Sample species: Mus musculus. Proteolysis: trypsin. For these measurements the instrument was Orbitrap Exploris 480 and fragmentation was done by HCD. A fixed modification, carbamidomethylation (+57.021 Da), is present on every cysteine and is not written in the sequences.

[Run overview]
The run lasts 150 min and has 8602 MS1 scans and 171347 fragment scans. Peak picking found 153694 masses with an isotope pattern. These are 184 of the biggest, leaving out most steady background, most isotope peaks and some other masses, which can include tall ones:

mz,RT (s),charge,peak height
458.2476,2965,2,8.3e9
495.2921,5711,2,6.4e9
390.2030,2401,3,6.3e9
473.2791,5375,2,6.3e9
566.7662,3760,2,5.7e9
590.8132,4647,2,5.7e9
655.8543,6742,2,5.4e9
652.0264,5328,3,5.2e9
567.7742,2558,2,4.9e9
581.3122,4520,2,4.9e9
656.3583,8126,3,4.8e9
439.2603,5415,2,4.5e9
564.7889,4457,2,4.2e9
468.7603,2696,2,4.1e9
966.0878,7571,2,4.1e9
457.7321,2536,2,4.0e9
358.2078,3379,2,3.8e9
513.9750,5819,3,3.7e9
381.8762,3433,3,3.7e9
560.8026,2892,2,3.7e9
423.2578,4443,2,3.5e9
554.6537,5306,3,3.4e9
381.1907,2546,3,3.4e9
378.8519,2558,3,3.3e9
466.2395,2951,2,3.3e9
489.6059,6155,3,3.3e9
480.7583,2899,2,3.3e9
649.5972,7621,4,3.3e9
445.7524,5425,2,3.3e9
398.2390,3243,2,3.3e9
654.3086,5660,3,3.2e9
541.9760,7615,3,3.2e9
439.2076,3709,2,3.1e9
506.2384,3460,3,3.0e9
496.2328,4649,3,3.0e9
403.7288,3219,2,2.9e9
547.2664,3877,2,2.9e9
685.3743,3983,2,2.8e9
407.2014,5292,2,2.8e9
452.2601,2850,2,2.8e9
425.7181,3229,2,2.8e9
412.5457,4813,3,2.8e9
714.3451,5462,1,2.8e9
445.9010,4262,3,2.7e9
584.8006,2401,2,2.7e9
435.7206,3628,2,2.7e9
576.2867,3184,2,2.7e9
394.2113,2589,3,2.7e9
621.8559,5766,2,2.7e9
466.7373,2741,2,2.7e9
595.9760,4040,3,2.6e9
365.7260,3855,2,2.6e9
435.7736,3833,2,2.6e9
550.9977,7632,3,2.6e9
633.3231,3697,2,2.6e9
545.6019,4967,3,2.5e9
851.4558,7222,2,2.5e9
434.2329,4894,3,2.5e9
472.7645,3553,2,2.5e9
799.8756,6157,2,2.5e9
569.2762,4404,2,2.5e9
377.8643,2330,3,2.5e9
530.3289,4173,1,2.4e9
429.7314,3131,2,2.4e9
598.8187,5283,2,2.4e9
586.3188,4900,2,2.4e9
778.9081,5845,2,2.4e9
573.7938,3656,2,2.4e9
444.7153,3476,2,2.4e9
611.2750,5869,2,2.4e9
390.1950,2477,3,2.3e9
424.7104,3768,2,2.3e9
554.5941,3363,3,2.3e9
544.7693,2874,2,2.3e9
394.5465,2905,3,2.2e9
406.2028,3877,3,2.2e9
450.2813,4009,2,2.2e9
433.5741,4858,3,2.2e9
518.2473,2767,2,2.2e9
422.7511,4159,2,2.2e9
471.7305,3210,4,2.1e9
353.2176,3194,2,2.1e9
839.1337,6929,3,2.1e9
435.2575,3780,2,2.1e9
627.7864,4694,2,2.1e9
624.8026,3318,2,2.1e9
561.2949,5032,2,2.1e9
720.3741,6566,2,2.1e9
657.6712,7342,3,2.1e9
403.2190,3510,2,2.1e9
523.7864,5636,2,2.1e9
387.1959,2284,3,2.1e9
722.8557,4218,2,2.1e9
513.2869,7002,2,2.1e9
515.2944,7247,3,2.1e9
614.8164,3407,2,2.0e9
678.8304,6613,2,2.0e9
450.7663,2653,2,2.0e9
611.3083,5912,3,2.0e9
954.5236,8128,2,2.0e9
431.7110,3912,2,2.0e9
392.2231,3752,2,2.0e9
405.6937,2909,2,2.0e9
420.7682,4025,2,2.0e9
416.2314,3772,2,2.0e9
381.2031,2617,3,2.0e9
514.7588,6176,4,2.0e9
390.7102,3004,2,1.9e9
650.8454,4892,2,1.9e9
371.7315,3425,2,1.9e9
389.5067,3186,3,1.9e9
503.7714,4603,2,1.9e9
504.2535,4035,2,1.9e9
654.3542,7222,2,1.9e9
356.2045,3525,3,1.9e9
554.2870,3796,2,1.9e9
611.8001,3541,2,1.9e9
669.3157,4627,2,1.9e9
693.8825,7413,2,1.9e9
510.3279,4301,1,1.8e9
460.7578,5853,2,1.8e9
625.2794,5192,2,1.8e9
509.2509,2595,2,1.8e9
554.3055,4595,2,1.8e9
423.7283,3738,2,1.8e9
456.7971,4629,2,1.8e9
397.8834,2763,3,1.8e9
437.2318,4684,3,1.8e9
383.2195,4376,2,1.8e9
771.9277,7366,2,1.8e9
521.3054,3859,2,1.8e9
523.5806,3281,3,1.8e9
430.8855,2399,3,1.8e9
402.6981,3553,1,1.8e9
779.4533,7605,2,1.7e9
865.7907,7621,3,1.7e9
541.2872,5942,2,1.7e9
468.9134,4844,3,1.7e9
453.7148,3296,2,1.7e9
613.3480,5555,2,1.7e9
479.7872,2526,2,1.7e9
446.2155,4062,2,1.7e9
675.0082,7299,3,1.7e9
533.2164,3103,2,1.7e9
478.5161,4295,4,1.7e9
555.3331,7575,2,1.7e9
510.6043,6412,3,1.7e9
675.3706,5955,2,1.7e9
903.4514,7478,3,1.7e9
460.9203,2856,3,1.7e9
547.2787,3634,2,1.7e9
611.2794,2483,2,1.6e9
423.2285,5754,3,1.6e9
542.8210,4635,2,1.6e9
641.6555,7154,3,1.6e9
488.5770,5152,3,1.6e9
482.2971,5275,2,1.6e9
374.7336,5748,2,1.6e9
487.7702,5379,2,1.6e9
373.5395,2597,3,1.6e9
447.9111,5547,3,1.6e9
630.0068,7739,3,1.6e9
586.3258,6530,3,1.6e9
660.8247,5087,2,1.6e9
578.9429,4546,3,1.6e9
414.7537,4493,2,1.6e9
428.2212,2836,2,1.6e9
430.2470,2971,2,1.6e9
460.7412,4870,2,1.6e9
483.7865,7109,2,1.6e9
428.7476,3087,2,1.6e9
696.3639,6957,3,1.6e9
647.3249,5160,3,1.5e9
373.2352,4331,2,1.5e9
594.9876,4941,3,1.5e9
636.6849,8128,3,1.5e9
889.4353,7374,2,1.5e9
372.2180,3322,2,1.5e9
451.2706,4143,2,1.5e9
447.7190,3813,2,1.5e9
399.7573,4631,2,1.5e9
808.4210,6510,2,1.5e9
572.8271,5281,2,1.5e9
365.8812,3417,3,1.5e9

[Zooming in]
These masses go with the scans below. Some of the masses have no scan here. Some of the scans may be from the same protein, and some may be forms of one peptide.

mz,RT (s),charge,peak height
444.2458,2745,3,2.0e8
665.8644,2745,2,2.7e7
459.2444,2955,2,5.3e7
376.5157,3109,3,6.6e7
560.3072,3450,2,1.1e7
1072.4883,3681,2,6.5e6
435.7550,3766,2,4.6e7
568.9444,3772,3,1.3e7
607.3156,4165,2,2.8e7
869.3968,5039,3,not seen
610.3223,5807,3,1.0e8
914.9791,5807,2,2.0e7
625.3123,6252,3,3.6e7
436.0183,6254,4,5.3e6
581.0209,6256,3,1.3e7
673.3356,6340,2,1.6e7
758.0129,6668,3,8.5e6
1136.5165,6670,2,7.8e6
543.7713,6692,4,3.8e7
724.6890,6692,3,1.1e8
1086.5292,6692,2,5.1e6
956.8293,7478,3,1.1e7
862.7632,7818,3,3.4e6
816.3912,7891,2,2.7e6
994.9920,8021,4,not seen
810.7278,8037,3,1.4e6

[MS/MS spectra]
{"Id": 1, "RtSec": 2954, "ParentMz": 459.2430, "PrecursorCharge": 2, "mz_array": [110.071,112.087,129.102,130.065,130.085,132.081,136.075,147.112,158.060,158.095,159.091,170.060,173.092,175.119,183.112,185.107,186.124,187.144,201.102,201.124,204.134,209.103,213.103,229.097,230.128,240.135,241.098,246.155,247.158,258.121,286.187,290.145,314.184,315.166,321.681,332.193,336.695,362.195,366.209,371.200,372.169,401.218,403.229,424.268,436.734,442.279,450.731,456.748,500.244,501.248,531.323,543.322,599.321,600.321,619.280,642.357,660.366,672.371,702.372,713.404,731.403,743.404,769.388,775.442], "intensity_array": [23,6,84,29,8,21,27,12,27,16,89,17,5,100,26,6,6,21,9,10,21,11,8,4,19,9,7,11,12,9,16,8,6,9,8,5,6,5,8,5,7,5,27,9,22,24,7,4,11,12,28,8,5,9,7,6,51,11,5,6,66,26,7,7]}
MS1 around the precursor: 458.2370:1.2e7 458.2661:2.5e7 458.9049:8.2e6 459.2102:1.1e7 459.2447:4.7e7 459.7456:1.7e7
Annotated peaks:
mz,ion
175.119,y1
290.145,y2
403.229,y3
531.323,y4
660.366,y5
731.403,y6
366.209,y6^2+
258.121,b2
642.357,y5-18
321.681,y5-18^2+
230.128,a2
450.731,prec-17^2+
112.087,imm(R-17)
159.091,imm(W)
Candidates:
- WAEKLDR 0.99

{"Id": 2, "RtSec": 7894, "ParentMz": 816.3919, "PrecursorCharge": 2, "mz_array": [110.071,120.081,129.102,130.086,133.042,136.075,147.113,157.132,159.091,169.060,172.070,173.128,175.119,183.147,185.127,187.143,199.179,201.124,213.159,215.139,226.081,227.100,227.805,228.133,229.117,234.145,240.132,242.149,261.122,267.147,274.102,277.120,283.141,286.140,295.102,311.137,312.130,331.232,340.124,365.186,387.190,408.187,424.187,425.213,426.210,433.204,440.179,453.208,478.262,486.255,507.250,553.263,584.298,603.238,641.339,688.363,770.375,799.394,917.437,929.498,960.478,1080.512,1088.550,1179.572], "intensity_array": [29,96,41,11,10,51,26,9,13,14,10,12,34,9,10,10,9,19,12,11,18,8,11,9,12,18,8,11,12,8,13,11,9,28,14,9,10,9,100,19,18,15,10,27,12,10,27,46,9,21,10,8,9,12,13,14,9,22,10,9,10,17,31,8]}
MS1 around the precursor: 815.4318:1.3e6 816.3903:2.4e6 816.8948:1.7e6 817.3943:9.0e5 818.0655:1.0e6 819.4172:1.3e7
Annotated peaks:
mz,ion
147.113,y1
234.145,y2
365.186,y3
478.262,y4
641.339,y5
770.375,y6
917.437,y7
1080.512,y8
1179.572,y9
169.060,b2
226.081,b3
340.124,b4
453.208,b5
129.102,y1-18
130.086,y1-17
312.130,a4
425.213,a5
172.070,internal GN
213.159,internal LV
228.133,internal NL
277.120,internal FE
311.137,internal YF
440.179,internal YFE
553.263,internal FEYI
120.081,imm(F)
136.075,imm(Y)
Candidates:
- AN(-nh3)GNLVYFEYIMSK 0.70

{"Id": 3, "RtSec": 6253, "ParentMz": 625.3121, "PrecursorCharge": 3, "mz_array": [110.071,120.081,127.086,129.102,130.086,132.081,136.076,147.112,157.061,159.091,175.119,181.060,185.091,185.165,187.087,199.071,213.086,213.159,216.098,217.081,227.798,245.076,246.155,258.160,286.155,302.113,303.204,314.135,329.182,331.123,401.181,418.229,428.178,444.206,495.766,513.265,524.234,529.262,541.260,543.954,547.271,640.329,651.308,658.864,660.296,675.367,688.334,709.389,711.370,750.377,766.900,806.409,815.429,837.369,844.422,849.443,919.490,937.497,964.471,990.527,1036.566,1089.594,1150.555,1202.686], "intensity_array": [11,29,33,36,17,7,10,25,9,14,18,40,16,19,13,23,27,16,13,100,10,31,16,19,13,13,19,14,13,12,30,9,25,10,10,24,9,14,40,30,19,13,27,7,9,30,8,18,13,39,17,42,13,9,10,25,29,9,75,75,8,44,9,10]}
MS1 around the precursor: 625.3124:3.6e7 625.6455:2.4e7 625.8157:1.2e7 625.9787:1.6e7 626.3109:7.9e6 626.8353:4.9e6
Annotated peaks:
mz,ion
147.112,y1
303.204,y3
418.229,y4
547.271,y5
675.367,y6
806.409,y7
919.490,y8
990.527,y9
495.766,y9^2+
1089.594,y10
1202.686,y11
658.864,y12^2+
709.389,y13^2+
766.900,y14^2+
815.429,y15^2+
543.954,y15^3+
245.076,b2
129.102,y1-18
130.086,y1-17
529.262,y5-18
329.182,y6-18^2+
217.081,a2
314.135,a3
331.123,internal DTN
428.178,internal PDTN
444.206,internal DTNL
541.260,internal PDTNL
640.329,internal PDTNLV
Candidates:
- DEPDTNLVALMKEDGVK 0.99

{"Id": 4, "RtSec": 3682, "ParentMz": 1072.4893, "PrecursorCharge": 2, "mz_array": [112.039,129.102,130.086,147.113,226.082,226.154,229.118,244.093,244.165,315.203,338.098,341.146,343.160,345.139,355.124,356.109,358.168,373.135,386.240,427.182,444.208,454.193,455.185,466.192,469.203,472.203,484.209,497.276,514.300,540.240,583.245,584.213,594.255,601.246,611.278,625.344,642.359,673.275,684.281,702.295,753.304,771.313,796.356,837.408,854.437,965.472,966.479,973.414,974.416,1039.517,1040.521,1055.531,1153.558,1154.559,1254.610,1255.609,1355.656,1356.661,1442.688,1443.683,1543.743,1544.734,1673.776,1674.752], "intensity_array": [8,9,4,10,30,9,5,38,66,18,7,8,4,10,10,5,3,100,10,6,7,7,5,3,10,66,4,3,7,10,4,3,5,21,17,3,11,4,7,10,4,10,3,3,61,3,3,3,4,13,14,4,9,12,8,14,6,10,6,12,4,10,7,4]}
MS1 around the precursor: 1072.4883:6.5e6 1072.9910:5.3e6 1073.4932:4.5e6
Annotated peaks:
mz,ion
147.113,y1
244.165,y2
315.203,y3
386.240,y4
514.300,y5
642.359,y6
854.437,y8
1039.517,y10
1153.558,y11
1254.610,y12
1355.656,y13
1442.688,y14
1543.743,y15
244.093,b2
373.135,b3
472.203,b4
601.246,b5
702.295,b6
129.102,y1-18
130.086,y1-17
226.154,y2-18
497.276,y5-17
837.408,y8-17
965.472,y9-17
226.082,b2-18
355.124,b3-18
356.109,b3-17
454.193,b4-18
684.281,b6-18
771.313,b7-18
973.414,b9-18
345.139,a3
444.208,a4
229.118,internal EV
341.146,internal QPD
343.160,internal NEV
469.203,internal QPDQ
540.240,internal PDQQA
611.278,internal PDQQAA
966.479,y9-17 iso1
1040.521,y10 iso1
1154.559,y11 iso1
1356.661,y13 iso1
Candidates:
- (ac)-SNEVETSTTNGQPDQQAAPK 0.99

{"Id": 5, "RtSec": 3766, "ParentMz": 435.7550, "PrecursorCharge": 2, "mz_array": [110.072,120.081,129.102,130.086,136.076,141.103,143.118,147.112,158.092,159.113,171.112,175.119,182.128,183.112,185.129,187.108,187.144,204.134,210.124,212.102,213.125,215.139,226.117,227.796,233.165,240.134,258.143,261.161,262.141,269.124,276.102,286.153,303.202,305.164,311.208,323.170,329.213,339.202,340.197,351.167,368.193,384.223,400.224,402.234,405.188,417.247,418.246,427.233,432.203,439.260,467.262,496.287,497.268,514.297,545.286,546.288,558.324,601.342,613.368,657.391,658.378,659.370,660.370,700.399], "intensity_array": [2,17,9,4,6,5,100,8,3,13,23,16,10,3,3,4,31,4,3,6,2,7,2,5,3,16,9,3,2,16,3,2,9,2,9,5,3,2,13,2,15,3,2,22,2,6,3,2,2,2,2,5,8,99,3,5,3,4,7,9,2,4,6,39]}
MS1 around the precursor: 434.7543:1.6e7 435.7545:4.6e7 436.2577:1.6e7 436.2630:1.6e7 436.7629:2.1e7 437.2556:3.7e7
Annotated peaks:
mz,ion
147.112,y1
303.202,y3
417.247,y4
514.297,y5
613.368,y6
700.399,y7
171.112,b2
258.143,b3
129.102,y1-18
130.086,y1-17
497.268,y5-17
240.134,b3-18
339.202,b4-18
143.118,a2
159.113,internal SV-28
187.108,internal SV
212.102,internal PN
269.124,internal PNG
368.193,internal VPNG
Candidates:
- GLSVPNGVK 0.99

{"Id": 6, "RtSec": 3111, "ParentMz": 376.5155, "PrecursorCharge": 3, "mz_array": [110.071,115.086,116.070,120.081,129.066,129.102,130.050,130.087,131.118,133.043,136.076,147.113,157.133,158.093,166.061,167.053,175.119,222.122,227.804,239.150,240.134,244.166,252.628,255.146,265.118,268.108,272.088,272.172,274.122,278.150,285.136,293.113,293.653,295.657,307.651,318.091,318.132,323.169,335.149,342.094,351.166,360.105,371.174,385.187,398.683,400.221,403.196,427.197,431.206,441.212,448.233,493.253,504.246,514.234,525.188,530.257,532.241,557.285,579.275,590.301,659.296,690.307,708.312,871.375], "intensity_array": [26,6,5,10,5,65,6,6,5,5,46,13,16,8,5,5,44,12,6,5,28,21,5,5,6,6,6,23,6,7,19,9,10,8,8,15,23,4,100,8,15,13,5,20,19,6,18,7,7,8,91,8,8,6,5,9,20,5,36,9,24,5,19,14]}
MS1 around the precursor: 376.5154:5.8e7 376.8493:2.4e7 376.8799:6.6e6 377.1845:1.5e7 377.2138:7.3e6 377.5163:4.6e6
Annotated peaks:
mz,ion
175.119,y1
335.149,y2
448.233,y3
579.275,y4
708.312,y5
871.375,y6
158.093,y1-17
431.206,y3-17
690.307,y5-18
239.150,b2-18
240.134,b2-17
120.081,b2-18^2+
403.196,b3-17
532.241,b4-17
265.118,internal YE-28
274.122,internal LC
293.113,internal YE
133.043,imm(C(cam))
136.076,imm(Y)
Candidates:
- QKYEMLCR 0.99

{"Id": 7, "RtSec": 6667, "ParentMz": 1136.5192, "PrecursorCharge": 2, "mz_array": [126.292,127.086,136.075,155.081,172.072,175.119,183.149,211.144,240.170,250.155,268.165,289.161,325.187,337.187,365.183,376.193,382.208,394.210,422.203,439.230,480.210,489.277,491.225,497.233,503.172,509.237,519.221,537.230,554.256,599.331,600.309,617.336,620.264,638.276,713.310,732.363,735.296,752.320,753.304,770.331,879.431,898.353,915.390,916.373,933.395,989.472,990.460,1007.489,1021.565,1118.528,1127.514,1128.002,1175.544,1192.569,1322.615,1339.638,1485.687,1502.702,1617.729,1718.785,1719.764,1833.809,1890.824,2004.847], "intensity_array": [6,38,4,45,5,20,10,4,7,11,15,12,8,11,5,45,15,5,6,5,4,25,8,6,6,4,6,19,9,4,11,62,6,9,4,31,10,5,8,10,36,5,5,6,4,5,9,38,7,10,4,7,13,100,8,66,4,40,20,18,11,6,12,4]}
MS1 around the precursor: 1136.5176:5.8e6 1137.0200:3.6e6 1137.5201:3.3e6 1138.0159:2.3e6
Annotated peaks:
mz,ion
175.119,y1
289.161,y2
376.193,y3
489.277,y4
617.336,y5
732.363,y6
879.431,y7
1007.489,y8
1192.569,y10
1339.638,y11
1502.702,y12
1617.729,y13
1718.785,y14
1833.809,y15
1890.824,y16
155.081,b2
268.165,b3
382.208,b4
439.230,b5
554.256,b6
770.331,b8
933.395,b9
599.331,y5-18
600.309,y5-17
989.472,y8-18
990.460,y8-17
1118.528,y9-17
1175.544,y10-17
1322.615,y11-17
1485.687,y12-17
250.155,b3-18
365.183,b4-17
422.203,b5-17
537.230,b6-17
638.276,b7-17
752.320,b8-18
753.304,b8-17
915.390,b9-18
916.373,b9-17
127.086,a2
240.170,a3
1127.514,prec-18^2+
1128.002,prec-17^2+
172.072,internal NG
183.149,internal PL-28
211.144,internal PL
325.187,internal PLN
497.233,internal PLNGD
519.221,internal QQFD
136.075,imm(Y)
Candidates:
- GPLNGDTDYFGQQFDQLSNR 0.99

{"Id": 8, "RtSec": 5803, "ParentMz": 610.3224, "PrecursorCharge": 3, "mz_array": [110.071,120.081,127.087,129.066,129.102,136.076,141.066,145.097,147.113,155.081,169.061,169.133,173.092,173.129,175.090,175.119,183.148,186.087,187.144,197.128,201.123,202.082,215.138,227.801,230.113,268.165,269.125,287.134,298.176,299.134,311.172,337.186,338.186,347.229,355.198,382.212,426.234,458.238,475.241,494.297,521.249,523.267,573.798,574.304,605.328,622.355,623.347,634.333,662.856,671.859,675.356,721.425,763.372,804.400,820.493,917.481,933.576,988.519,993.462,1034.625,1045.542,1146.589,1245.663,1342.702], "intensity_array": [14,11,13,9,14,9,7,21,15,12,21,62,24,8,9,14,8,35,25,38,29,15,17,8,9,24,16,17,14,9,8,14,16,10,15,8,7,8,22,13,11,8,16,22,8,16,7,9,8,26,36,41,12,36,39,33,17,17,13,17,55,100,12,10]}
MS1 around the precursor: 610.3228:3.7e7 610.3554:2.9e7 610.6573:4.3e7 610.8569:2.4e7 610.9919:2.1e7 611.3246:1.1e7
Annotated peaks:
mz,ion
175.119,y1
338.186,y2
475.241,y3
574.304,y4
675.356,y5
804.400,y6
917.481,y7
988.519,y8
1045.542,y9
1146.589,y10
573.798,y10^2+
1245.663,y11
1342.702,y12
671.859,y12^2+
173.092,b2
662.856,y12-18^2+
155.081,b2-18
268.165,b3-18
355.198,b4-18
145.097,a2
129.066,internal GA
169.133,internal PV-28
173.129,internal IS-28
187.144,internal TI-28
197.128,internal PV
201.123,internal IS
202.082,internal SN
215.138,internal TI
230.113,internal TGA
298.176,internal PVT
299.134,internal SNP
311.172,internal NPV
426.234,internal PVTGA
110.071,imm(H)
136.076,imm(Y)
Candidates:
- ATISNPVTGALETVHYR 0.99
Looks chimeric with: GQTLVVQFTVK/2 at m/z 610.35, with y1 147.113, b2 186.087, b3 287.134, y3 347.229, y4 494.297, y5 622.355, y6 721.425, y7 820.493, y8 933.576, y9 1034.625

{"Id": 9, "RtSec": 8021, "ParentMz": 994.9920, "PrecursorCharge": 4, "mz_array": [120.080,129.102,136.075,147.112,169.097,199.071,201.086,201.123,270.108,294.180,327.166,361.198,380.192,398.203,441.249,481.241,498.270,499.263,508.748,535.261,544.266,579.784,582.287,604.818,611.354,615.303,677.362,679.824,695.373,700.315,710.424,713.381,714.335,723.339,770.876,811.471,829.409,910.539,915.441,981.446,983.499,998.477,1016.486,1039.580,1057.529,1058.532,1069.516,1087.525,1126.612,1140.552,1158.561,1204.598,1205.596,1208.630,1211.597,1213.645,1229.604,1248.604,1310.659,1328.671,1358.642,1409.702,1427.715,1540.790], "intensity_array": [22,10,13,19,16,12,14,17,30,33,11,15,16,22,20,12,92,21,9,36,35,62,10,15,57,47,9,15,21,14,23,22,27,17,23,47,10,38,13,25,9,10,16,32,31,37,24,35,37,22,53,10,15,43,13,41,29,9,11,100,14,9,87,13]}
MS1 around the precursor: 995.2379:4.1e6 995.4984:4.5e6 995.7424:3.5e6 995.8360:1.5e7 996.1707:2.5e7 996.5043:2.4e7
Annotated peaks:
mz,ion
147.112,y1
294.180,y2
1208.630,y10
604.818,y10^2+
1087.525,b11
129.102,y1-18
1069.516,b11-18
120.080,imm(F)
Candidates:
- SSANDLLASDIFASEPPGQMSPTGQPAVPQSNFLDLFK 0.55
- SSANDLLASDIAFSEPPGQMSPTGQPAVPQSNFLDLFK 0.05
Looks chimeric with: TGPAATTLSDTAAAESLVDSSEVTVIGFFK/3 at m/z 995.84, with b4 327.166, b5 398.203, y3 441.249, y4 498.270, y5 611.354, y6 710.424, b8 713.381, y7 811.471, y8 910.539, b10 915.441, b11 1016.486, y9 1039.580, y10 1126.612, b13 1158.561, y11 1213.645, b14 1229.604, y12 1328.671, b15 1358.642

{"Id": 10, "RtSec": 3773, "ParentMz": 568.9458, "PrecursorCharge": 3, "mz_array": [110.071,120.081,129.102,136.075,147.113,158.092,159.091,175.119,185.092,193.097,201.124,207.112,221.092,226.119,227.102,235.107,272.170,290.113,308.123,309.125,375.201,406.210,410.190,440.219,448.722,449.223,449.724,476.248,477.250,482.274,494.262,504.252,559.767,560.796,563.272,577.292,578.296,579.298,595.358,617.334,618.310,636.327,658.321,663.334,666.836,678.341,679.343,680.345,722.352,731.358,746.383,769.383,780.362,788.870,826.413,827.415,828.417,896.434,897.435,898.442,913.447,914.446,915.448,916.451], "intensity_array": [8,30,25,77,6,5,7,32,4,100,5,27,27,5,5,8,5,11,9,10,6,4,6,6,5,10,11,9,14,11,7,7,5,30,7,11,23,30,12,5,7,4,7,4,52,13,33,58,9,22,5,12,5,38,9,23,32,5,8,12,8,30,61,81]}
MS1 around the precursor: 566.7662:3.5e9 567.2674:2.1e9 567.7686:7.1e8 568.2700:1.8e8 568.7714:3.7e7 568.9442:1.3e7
Annotated peaks:
mz,ion
175.119,y1
504.252,y5
617.334,y6
746.383,y7
560.796,y10^2+
618.310,y11^2+
666.836,y12^2+
731.358,y13^2+
788.870,y14^2+
158.092,y1-17
658.321,y12-17^2+
722.352,y13-18^2+
780.362,y14-17^2+
226.119,b2-18
227.102,b2-17
563.272,prec-17^3+
120.081,imm(F)
Candidates:
- KDEPDAFRELGTGNR 0.99

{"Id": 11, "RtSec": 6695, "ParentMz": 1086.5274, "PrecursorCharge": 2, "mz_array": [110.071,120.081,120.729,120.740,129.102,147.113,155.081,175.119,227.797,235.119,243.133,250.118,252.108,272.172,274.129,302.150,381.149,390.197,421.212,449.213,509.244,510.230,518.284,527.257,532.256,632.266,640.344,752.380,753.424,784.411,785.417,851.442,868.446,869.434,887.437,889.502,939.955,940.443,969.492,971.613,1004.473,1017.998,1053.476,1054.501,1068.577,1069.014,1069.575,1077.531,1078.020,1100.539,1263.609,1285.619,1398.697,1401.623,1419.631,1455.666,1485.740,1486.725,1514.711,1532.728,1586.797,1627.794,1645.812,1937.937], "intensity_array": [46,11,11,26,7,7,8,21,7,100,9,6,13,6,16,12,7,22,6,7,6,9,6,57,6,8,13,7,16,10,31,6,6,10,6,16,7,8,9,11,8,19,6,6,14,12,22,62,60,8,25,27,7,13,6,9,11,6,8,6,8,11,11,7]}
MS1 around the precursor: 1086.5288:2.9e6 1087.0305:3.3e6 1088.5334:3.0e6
Annotated peaks:
mz,ion
147.113,y1
390.197,y3
527.257,y4
640.344,y5
753.424,y6
868.446,y7
969.492,y8
1100.539,y9
1285.619,y11
1398.697,y12
1485.740,y13
1586.797,y14
1937.937,y17
1017.998,y18^2+
235.119,b2
887.437,b8
1419.631,b13
1532.728,b14
1645.812,b15
129.102,y1-18
509.244,y4-18
510.230,y4-17
274.129,b3-18
869.434,b8-18
1054.501,b10-18
1401.623,b13-18
1514.711,b14-18
1627.794,b15-18
939.955,b17-18^2+
940.443,b17-17^2+
1004.473,b18-18^2+
1077.531,prec-18^2+
1078.020,prec-17^2+
155.081,internal PG
252.108,internal HN
302.150,internal PGF
381.149,internal HNE
110.071,imm(H)
120.081,imm(F)
Candidates:
- HPGFFTSIGQMTDLIHNEK 0.99

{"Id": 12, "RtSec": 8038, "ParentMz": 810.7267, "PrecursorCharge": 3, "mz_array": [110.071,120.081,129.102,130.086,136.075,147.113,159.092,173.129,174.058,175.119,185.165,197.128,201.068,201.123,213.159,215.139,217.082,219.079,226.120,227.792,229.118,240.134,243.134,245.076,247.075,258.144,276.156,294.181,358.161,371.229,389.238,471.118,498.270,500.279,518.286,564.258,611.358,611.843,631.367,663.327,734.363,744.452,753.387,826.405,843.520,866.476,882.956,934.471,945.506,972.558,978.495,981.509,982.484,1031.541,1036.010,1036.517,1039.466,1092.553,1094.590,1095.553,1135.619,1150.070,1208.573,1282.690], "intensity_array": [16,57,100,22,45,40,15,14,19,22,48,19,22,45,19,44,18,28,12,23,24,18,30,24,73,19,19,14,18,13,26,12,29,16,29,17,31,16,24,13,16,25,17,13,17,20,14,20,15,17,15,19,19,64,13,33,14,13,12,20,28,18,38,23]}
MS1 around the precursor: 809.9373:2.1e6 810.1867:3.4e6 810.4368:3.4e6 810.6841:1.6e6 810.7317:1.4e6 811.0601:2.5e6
Annotated peaks:
mz,ion
147.113,y1
276.156,y2
389.238,y3
518.286,y4
631.367,y5
744.452,y6
843.520,y7
972.558,y8
1135.619,y9
1282.690,y10
978.495,y16^2+
1036.010,y17^2+
1092.553,y18^2+
1150.070,y19^2+
247.075,b2
129.102,y1-18
130.086,y1-17
258.144,y2-18
371.229,y3-18
500.279,y4-18
219.079,a2
358.161,internal IDE
120.081,imm(F)
136.075,imm(Y)
Candidates:
- MDIDEDTAEKFYEVLLELEK 0.99

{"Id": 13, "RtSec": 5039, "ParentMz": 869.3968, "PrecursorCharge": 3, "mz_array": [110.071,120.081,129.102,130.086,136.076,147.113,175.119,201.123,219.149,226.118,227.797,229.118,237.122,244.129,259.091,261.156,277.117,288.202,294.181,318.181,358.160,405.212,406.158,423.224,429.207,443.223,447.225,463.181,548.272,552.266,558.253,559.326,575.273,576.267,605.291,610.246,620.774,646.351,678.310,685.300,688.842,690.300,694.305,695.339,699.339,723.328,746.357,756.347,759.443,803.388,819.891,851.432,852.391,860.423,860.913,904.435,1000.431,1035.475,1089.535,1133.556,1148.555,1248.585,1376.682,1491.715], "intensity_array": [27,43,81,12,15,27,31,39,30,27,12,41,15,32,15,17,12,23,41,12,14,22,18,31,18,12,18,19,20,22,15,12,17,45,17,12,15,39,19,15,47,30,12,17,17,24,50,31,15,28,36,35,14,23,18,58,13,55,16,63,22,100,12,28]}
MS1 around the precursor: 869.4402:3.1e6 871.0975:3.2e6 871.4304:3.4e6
Annotated peaks:
mz,ion
147.113,y1
261.156,y2
575.273,y5
690.300,y6
803.388,y7
904.435,y8
1035.475,y9
1148.555,y10
229.118,b2
358.160,b3
694.305,b13^2+
129.102,y1-18
130.086,y1-17
244.129,y2-17
443.223,y4-17
558.253,y5-17
620.774,b12-18^2+
685.300,b13-18^2+
201.123,a2
Candidates:
- VEEANKAEENGSEALMTLDDQANK 0.90

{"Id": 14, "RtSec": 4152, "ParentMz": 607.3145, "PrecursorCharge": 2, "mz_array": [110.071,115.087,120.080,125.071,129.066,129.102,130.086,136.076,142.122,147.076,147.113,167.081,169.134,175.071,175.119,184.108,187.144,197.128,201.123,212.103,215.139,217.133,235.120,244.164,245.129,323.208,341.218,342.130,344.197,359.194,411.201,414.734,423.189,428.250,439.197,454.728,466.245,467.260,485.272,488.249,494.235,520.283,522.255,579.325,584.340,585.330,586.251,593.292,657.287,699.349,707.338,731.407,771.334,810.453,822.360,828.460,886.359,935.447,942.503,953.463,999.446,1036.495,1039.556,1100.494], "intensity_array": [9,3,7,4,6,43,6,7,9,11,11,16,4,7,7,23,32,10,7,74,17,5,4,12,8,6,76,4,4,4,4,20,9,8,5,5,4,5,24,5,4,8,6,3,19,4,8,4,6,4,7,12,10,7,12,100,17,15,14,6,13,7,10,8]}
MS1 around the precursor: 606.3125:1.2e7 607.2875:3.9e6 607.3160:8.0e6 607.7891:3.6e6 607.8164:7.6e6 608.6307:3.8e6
Annotated peaks:
mz,ion
147.113,y1
244.164,y2
341.218,y3
428.250,y4
485.272,y5
584.340,y6
731.407,y7
828.460,y8
414.734,y8^2+
942.503,y9
1039.556,y10
520.283,y10^2+
175.071,b2
129.102,y1-18
130.086,y1-17
323.208,y3-18
467.260,y5-18
810.453,y8-18
147.076,a2
184.108,internal PN-28
212.103,internal PN
217.133,internal PF-28
245.129,internal PF
344.197,internal PFV
488.249,internal PFVGS
120.080,imm(F)
Candidates:
- SSPNPFVGSPPK 0.99

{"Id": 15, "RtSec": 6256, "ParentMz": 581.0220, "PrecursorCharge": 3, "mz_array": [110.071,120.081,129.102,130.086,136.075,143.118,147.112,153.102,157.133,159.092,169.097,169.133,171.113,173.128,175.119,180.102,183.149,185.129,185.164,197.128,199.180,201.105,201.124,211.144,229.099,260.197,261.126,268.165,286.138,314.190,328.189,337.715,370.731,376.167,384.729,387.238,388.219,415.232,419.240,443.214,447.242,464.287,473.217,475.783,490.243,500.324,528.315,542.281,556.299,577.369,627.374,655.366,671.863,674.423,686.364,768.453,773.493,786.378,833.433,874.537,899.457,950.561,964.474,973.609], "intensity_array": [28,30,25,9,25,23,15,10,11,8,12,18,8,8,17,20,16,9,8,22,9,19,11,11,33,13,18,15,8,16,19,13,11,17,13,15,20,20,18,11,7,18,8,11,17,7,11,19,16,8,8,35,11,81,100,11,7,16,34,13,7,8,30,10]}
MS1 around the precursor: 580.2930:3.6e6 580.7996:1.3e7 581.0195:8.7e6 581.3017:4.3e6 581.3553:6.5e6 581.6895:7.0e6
Annotated peaks:
mz,ion
147.112,y1
260.197,y2
464.287,y4
577.369,y5
674.423,y6
337.715,y6^2+
773.493,y7
874.537,y8
973.609,y9
211.144,b2
419.240,b4
556.299,b5
655.366,b6
328.189,b6^2+
768.453,b7
384.729,b7^2+
129.102,y1-18
130.086,y1-17
950.561,b9-18
475.783,b9-18^2+
183.149,a2
627.374,a6
268.165,internal PLG
415.232,internal PLGF
443.214,internal PAHH
528.315,internal PLGFL
542.281,internal PAHHV
110.071,imm(H)
120.081,imm(F)
Candidates:
- LPAHHVIVTVPLGFLK 0.99
Looks chimeric with: VPMFPVPMSR/2 at m/z 580.80, with y1 175.119, b2 197.128, y4 490.243, y6 686.364, y7 833.433, b8 899.457, y8 964.474

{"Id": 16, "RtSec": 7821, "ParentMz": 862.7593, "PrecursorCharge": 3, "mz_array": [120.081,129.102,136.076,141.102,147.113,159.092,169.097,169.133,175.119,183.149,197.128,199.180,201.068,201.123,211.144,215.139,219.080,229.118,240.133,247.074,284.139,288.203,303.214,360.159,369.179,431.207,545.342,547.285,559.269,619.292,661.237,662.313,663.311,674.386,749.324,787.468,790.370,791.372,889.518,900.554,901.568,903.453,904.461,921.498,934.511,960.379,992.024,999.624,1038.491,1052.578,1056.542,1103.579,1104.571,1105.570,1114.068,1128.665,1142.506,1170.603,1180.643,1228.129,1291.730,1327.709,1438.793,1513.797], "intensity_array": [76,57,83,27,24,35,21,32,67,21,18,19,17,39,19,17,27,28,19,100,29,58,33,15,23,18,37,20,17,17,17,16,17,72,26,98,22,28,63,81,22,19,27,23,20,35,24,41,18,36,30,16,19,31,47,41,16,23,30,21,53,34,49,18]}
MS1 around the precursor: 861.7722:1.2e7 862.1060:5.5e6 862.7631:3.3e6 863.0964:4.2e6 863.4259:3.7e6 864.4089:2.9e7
Compared with scan 12, this peptide measures about 156.10 Da heavier. Recurring here: that scan's b2. Shifted by that mass: that scan's y1 to 303.214 (y2 here), y3 to 545.342 (y4 here), y4 to 674.386 (y5 here), y5 to 787.468 (y6 here), y6 to 900.554 (y7 here).
Annotated peaks:
mz,ion
175.119,y1
303.214,y2
545.342,y4
674.386,y5
787.468,y6
900.554,y7
999.624,y8
1128.665,y9
1291.730,y10
1438.793,y11
934.511,y15^2+
992.024,y16^2+
1056.542,y17^2+
1114.068,y18^2+
1170.603,y19^2+
1228.129,y20^2+
247.074,b2
360.159,b3
219.080,a2
201.123,internal DI-28
229.118,internal DI
120.081,imm(F)
136.076,imm(Y)
Candidates:
- MDIDEDTAEKFYEVLLELEKR 0.99

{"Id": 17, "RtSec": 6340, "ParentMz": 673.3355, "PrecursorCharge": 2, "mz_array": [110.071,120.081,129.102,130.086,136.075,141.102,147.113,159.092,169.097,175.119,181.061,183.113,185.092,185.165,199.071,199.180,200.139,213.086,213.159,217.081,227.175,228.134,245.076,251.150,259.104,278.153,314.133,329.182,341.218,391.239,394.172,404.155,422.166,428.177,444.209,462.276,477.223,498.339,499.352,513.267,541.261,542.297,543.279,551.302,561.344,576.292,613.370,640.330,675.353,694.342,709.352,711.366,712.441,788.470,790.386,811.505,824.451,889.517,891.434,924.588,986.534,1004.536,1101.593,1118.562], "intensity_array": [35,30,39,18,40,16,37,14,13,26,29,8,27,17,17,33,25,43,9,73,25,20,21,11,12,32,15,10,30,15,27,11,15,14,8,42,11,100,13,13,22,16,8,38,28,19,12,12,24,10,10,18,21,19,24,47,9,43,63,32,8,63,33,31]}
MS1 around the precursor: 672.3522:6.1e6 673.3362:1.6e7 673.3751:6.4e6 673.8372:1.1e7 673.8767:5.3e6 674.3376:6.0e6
Against scan 3, this peptide measures about 528.26 Da lighter. Recurring here: scan 3's b2 and y1. Shifted by that mass, divided by the ion's charge: that scan's y7 to 278.153 (y2 here), y8 to 391.239 (y3 here), y9 to 462.276 (y4 here), y10 to 561.344 (y5 here), y15^2+ to 551.302 (y10^2+ here).
Annotated peaks:
mz,ion
147.113,y1
278.153,y2
391.239,y3
462.276,y4
561.344,y5
788.470,y7
889.517,y8
1004.536,y9
1101.593,y10
551.302,y10^2+
245.076,b2
129.102,y1-18
130.086,y1-17
986.534,y9-18
542.297,y10-18^2+
217.081,a2
314.133,a3
329.182,internal TNL
428.177,internal PDTN
444.209,internal DTNL
541.261,internal PDTNL
640.330,internal PDTNLV
Candidates:
- DEPDTNLVALMK 0.99
Looks chimeric with: SGGGYIVVDPILR/2 at m/z 673.38, with y1 175.119, b4 259.104, b5 422.166, y4 498.339, y5 613.370, y7 811.505, y8 924.588

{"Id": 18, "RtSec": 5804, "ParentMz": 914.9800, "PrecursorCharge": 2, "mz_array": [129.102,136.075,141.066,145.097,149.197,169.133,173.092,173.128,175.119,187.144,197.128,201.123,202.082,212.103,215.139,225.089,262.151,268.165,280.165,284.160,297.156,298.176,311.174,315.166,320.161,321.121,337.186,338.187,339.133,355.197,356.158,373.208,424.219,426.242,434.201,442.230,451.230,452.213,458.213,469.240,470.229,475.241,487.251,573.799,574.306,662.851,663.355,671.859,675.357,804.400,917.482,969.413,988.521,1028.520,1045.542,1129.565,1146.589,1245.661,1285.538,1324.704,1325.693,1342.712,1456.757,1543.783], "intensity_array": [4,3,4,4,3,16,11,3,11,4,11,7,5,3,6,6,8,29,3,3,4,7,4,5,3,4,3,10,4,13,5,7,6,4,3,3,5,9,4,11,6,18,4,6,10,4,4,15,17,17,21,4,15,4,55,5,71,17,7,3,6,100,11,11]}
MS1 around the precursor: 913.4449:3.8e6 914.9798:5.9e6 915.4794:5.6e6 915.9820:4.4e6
The same neutral mass as scan 8, at another charge and at about the same time. Recurring here: that scan's y7, y8, y9, y10, y10^2+, y11, y12 and y12^2+.
Annotated peaks:
mz,ion
175.119,y1
475.241,y3
574.306,y4
675.357,y5
804.400,y6
917.482,y7
988.521,y8
1045.542,y9
1146.589,y10
573.799,y10^2+
1245.661,y11
1342.712,y12
671.859,y12^2+
1456.757,y13
1543.783,y14
173.092,b2
373.208,b4
487.251,b5
458.213,y3-17
1028.520,y9-17
1129.565,y10-17
1324.704,y12-18
1325.693,y12-17
662.851,y12-18^2+
268.165,b3-18
355.197,b4-18
469.240,b5-18
470.229,b5-17
145.097,a2
169.133,internal PV-28
173.128,internal IS-28
187.144,internal TI-28
197.128,internal PV
201.123,internal IS
202.082,internal SN
212.103,internal NP
215.139,internal TI
280.165,internal PVT-18
297.156,internal ISN-18
298.176,internal PVT
315.166,internal ISN
136.075,imm(Y)
663.355,y12-18^2+ iso1
Candidates:
- ATISNPVTGALETVHYR 0.99

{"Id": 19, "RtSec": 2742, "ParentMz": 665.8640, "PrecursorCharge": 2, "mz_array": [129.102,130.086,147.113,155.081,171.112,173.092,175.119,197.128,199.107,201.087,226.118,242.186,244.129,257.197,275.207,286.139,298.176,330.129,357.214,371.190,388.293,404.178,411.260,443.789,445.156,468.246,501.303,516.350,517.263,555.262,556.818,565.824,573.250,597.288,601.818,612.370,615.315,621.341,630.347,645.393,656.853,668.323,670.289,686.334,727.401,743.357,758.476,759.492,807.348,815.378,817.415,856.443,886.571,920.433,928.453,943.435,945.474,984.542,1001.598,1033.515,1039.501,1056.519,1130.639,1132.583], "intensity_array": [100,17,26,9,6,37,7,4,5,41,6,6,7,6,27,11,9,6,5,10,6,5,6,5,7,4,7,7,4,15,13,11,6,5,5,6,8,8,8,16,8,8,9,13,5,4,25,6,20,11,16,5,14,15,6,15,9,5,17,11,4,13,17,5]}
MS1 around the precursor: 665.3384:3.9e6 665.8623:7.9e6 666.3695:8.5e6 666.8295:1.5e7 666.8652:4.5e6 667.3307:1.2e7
Annotated peaks:
mz,ion
147.113,y1
275.207,y2
388.293,y3
516.350,y4
645.393,y5
758.476,y6
886.571,y7
443.789,y7^2+
1001.598,y8
501.303,y8^2+
1130.639,y9
565.824,y9^2+
630.347,y10^2+
201.087,b2
330.129,b3
445.156,b4
573.250,b5
686.334,b6
815.378,b7
943.435,b8
1056.519,b9
129.102,y1-18
130.086,y1-17
257.197,y2-18
556.818,y9-18^2+
621.341,y10-18^2+
668.323,b6-18
1039.501,b9-17
173.092,a2
656.853,prec-18^2+
242.186,internal KL
244.129,internal DK
357.214,internal DKL
371.190,internal LEQ
Candidates:
- AEEDKLEQIKK 0.99

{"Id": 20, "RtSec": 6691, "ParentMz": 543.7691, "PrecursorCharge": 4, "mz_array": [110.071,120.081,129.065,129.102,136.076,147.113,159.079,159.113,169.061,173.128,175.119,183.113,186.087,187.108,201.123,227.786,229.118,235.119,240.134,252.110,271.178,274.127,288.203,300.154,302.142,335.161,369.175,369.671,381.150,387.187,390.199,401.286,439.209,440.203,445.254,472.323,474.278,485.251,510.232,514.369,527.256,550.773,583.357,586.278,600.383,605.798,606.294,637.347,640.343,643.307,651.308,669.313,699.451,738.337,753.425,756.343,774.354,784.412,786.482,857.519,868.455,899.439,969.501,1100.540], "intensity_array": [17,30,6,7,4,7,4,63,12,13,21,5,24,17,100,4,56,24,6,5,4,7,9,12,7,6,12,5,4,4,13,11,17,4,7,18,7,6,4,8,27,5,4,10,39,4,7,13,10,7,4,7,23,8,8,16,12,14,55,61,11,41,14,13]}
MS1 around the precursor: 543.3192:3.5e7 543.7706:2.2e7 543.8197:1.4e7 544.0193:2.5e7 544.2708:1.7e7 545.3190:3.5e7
Same neutral mass as scan 11, in a different charge state and at about the same time. Shared peaks include scan 11's y1, y3, y4, y5, y6, y7, y8 and y9.
Annotated peaks:
mz,ion
147.113,y1
390.199,y3
527.256,y4
640.343,y5
753.425,y6
868.455,y7
969.501,y8
485.251,y8^2+
1100.540,y9
550.773,y9^2+
643.307,y11^2+
235.119,b2
439.209,b4
586.278,b5
774.354,b7
129.102,y1-18
510.232,y4-17
605.798,y10-18^2+
606.294,y10-17^2+
274.127,b3-18
669.313,b6-18
335.161,b6-18^2+
756.343,b7-18
381.150,internal HNE
110.071,imm(H)
120.081,imm(F)
Candidates:
- HPGFFTSIGQMTDLIHNEK 0.99

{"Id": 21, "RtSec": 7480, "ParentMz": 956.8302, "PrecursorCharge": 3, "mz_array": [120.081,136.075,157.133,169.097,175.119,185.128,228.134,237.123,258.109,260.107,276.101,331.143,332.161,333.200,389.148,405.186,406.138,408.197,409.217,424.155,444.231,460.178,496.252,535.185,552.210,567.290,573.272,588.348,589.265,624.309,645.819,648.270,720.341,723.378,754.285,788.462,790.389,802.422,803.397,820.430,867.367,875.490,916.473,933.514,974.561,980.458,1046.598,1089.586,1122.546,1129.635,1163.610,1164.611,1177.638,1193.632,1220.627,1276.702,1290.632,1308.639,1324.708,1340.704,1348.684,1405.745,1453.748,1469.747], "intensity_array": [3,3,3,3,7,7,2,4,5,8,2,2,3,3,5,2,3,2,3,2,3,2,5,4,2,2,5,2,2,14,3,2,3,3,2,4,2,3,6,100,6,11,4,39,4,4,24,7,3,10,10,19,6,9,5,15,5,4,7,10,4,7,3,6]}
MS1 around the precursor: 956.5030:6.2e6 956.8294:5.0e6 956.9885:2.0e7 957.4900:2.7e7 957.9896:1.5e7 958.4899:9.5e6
Annotated peaks:
mz,ion
175.119,y1
588.348,y5
788.462,y7
875.490,y8
974.561,y9
1089.586,y10
1220.627,y11
1348.684,y12
1122.546,b11
1308.639,b13
409.217,b8-18^2+
1290.632,b13-18
645.819,b13-18^2+
Candidates:
- DTLLASHPSAEVSIVQMDVSSLQSVVR 0.90
Looks chimeric with: LAMQEFM(ox)ILPVGASSFR/2 at m/z 956.99, with b2 185.128, y4 496.252, y5 567.290, b5 573.272, y6 624.309, b6 720.341, y7 723.378, y8 820.430, b7 867.367, y9 933.514, b8 980.458, y10 1046.598, y11 1193.632, y12 1340.704, y13 1469.747

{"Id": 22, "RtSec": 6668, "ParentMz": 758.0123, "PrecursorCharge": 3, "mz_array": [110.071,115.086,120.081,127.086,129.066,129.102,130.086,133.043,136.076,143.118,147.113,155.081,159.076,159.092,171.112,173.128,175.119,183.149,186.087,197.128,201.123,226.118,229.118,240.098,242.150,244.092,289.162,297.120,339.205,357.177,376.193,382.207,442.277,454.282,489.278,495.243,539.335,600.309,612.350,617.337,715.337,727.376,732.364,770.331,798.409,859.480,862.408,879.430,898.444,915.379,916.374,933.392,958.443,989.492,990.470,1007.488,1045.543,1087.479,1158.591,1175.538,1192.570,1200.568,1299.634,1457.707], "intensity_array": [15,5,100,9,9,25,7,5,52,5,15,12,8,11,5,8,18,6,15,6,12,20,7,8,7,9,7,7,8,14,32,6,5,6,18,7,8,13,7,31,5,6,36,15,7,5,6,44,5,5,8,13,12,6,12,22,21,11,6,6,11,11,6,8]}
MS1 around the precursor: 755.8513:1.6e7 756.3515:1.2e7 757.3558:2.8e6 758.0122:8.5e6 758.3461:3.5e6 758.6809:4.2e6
Same neutral mass as scan 7, in a different charge state and at about the same time. Shared peaks include scan 7's y2, y3, y4, y5, y6, y7, y8 and y10.
Annotated peaks:
mz,ion
175.119,y1
289.162,y2
376.193,y3
489.278,y4
617.337,y5
732.364,y6
879.430,y7
1007.488,y8
1192.570,y10
155.081,b2
382.207,b4
770.331,b8
933.392,b9
600.309,y5-17
715.337,y6-17
862.408,y7-17
990.470,y8-17
495.243,y8-18^2+
1175.538,y10-17
915.379,b9-18
916.374,b9-17
127.086,a2
173.128,internal LS-28
186.087,internal GQ
201.123,internal LS
242.150,internal QL
244.092,internal DQ
357.177,internal DQL
120.081,imm(F)
136.076,imm(Y)
Candidates:
- GPLNGDTDYFGQQFDQLSNR 0.99

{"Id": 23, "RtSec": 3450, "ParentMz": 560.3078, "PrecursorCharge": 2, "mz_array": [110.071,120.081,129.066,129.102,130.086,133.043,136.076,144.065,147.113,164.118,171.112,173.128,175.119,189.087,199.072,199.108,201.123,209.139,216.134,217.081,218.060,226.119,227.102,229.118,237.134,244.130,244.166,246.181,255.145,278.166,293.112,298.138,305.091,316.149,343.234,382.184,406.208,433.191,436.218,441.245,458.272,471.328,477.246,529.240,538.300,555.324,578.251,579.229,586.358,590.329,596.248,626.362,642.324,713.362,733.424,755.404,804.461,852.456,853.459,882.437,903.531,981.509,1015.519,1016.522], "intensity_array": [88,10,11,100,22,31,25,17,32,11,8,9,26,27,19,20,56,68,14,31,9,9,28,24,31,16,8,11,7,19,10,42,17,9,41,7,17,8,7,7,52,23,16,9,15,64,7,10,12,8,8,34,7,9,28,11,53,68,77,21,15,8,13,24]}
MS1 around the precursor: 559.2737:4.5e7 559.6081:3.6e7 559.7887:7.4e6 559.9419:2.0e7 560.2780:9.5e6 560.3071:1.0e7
Annotated peaks:
mz,ion
147.113,y1
246.181,y2
343.234,y3
471.328,y4
586.358,y5
733.424,y6
804.461,y7
903.531,y8
217.081,b2
316.149,b3
129.102,y1-18
130.086,y1-17
199.072,b2-18
298.138,b3-18
189.087,a2
120.081,imm(F)
Candidates:
- DTVAFDKPVK 0.99
Looks chimeric with: VECGSKYPEAPPSVR/3 at m/z 559.27, with y1 175.119, b2 229.118, y4 458.272, y5 555.324, y6 626.362, y7 755.404, y8 852.456, y9 1015.519

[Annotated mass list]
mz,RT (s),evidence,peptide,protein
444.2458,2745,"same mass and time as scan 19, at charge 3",AEEDKLEQIKK,P4ha1
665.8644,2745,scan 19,AEEDKLEQIKK,P4ha1
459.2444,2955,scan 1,WAEKLDR,P4ha1
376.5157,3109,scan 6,QKYEMLCR,P4ha1
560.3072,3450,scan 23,DTVAFDKPVK,Paox
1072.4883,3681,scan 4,(ac)-SNEVETSTTNGQPDQQAAPK,Dab2
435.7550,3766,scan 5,GLSVPNGVK,Dab2
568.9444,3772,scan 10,KDEPDAFRELGTGNR,P4ha1
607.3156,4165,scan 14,SSPNPFVGSPPK,Dab2
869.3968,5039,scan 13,VEEANKAEENGSEALMTLDDQANK,Dab2
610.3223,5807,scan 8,ATISNPVTGALETVHYR,P4ha1
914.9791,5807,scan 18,ATISNPVTGALETVHYR,P4ha1
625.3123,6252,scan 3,DEPDTNLVALMKEDGVK,Ahsa1
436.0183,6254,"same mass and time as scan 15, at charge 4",LPAHHVIVTVPLGFLK,Paox
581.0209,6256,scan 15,LPAHHVIVTVPLGFLK,Paox
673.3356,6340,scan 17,DEPDTNLVALMK,Ahsa1
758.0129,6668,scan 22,GPLNGDTDYFGQQFDQLSNR,Dab2
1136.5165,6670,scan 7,GPLNGDTDYFGQQFDQLSNR,Dab2
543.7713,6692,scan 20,HPGFFTSIGQMTDLIHNEK,P4ha1
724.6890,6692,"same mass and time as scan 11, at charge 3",HPGFFTSIGQMTDLIHNEK,P4ha1
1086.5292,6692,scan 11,HPGFFTSIGQMTDLIHNEK,P4ha1
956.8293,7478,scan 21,DTLLASHPSAEVSIVQMDVSSLQSVVR,Hsd17b7
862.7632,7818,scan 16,MDIDEDTAEKFYEVLLELEKR,Hsd17b7
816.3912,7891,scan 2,AN(-nh3)GNLVYFEYIMSK (uncertain),"P4ha1, if the peptide is right"
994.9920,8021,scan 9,SSANDLLASDIFASEPPGQMSPTGQPAVPQSNFLDLFK (uncertain),"Dab2, if the peptide is right"
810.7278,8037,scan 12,MDIDEDTAEKFYEVLLELEK,Hsd17b7

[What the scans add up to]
- Scans 1, 6, 8, 10, 11, 18, 19 and 20: 6 peptides of Prolyl 4-hydroxylase subunit alpha-1 (P4ha1, Q60715). These scans cover residues 18-36, 48-65, 287-294, 363-379 and 435-449 of its 534 residues. Scan 2 may belong here too.
- Scans 3 and 17: 2 peptides of Activator of 90 kDa heat shock protein ATPase homolog 1 (Ahsa1, Q8BK64). These scans cover residues 126-142 of its 338 residues.
- Scans 4, 5, 7, 13, 14 and 22: 5 peptides of Disabled homolog 2 (Dab2, P98078). These scans cover residues 2-21, 182-205, 334-353 and 393-413 of its 766 residues. Scan 9 may belong here too.
- Scans 12, 16 and 21: 3 peptides of 3-keto-steroid reductase/17-beta-hydroxysteroid dehydrogenase 7 (Hsd17b7, O88736). These scans cover residues 46-72 and 302-322 of its 334 residues.
- Scans 15 and 23: 2 peptides of Peroxisomal N(1)-acetyl-spermine/spermidine oxidase (Paox, Q8C0L6). These scans cover residues 232-241 and 271-286 of its 504 residues.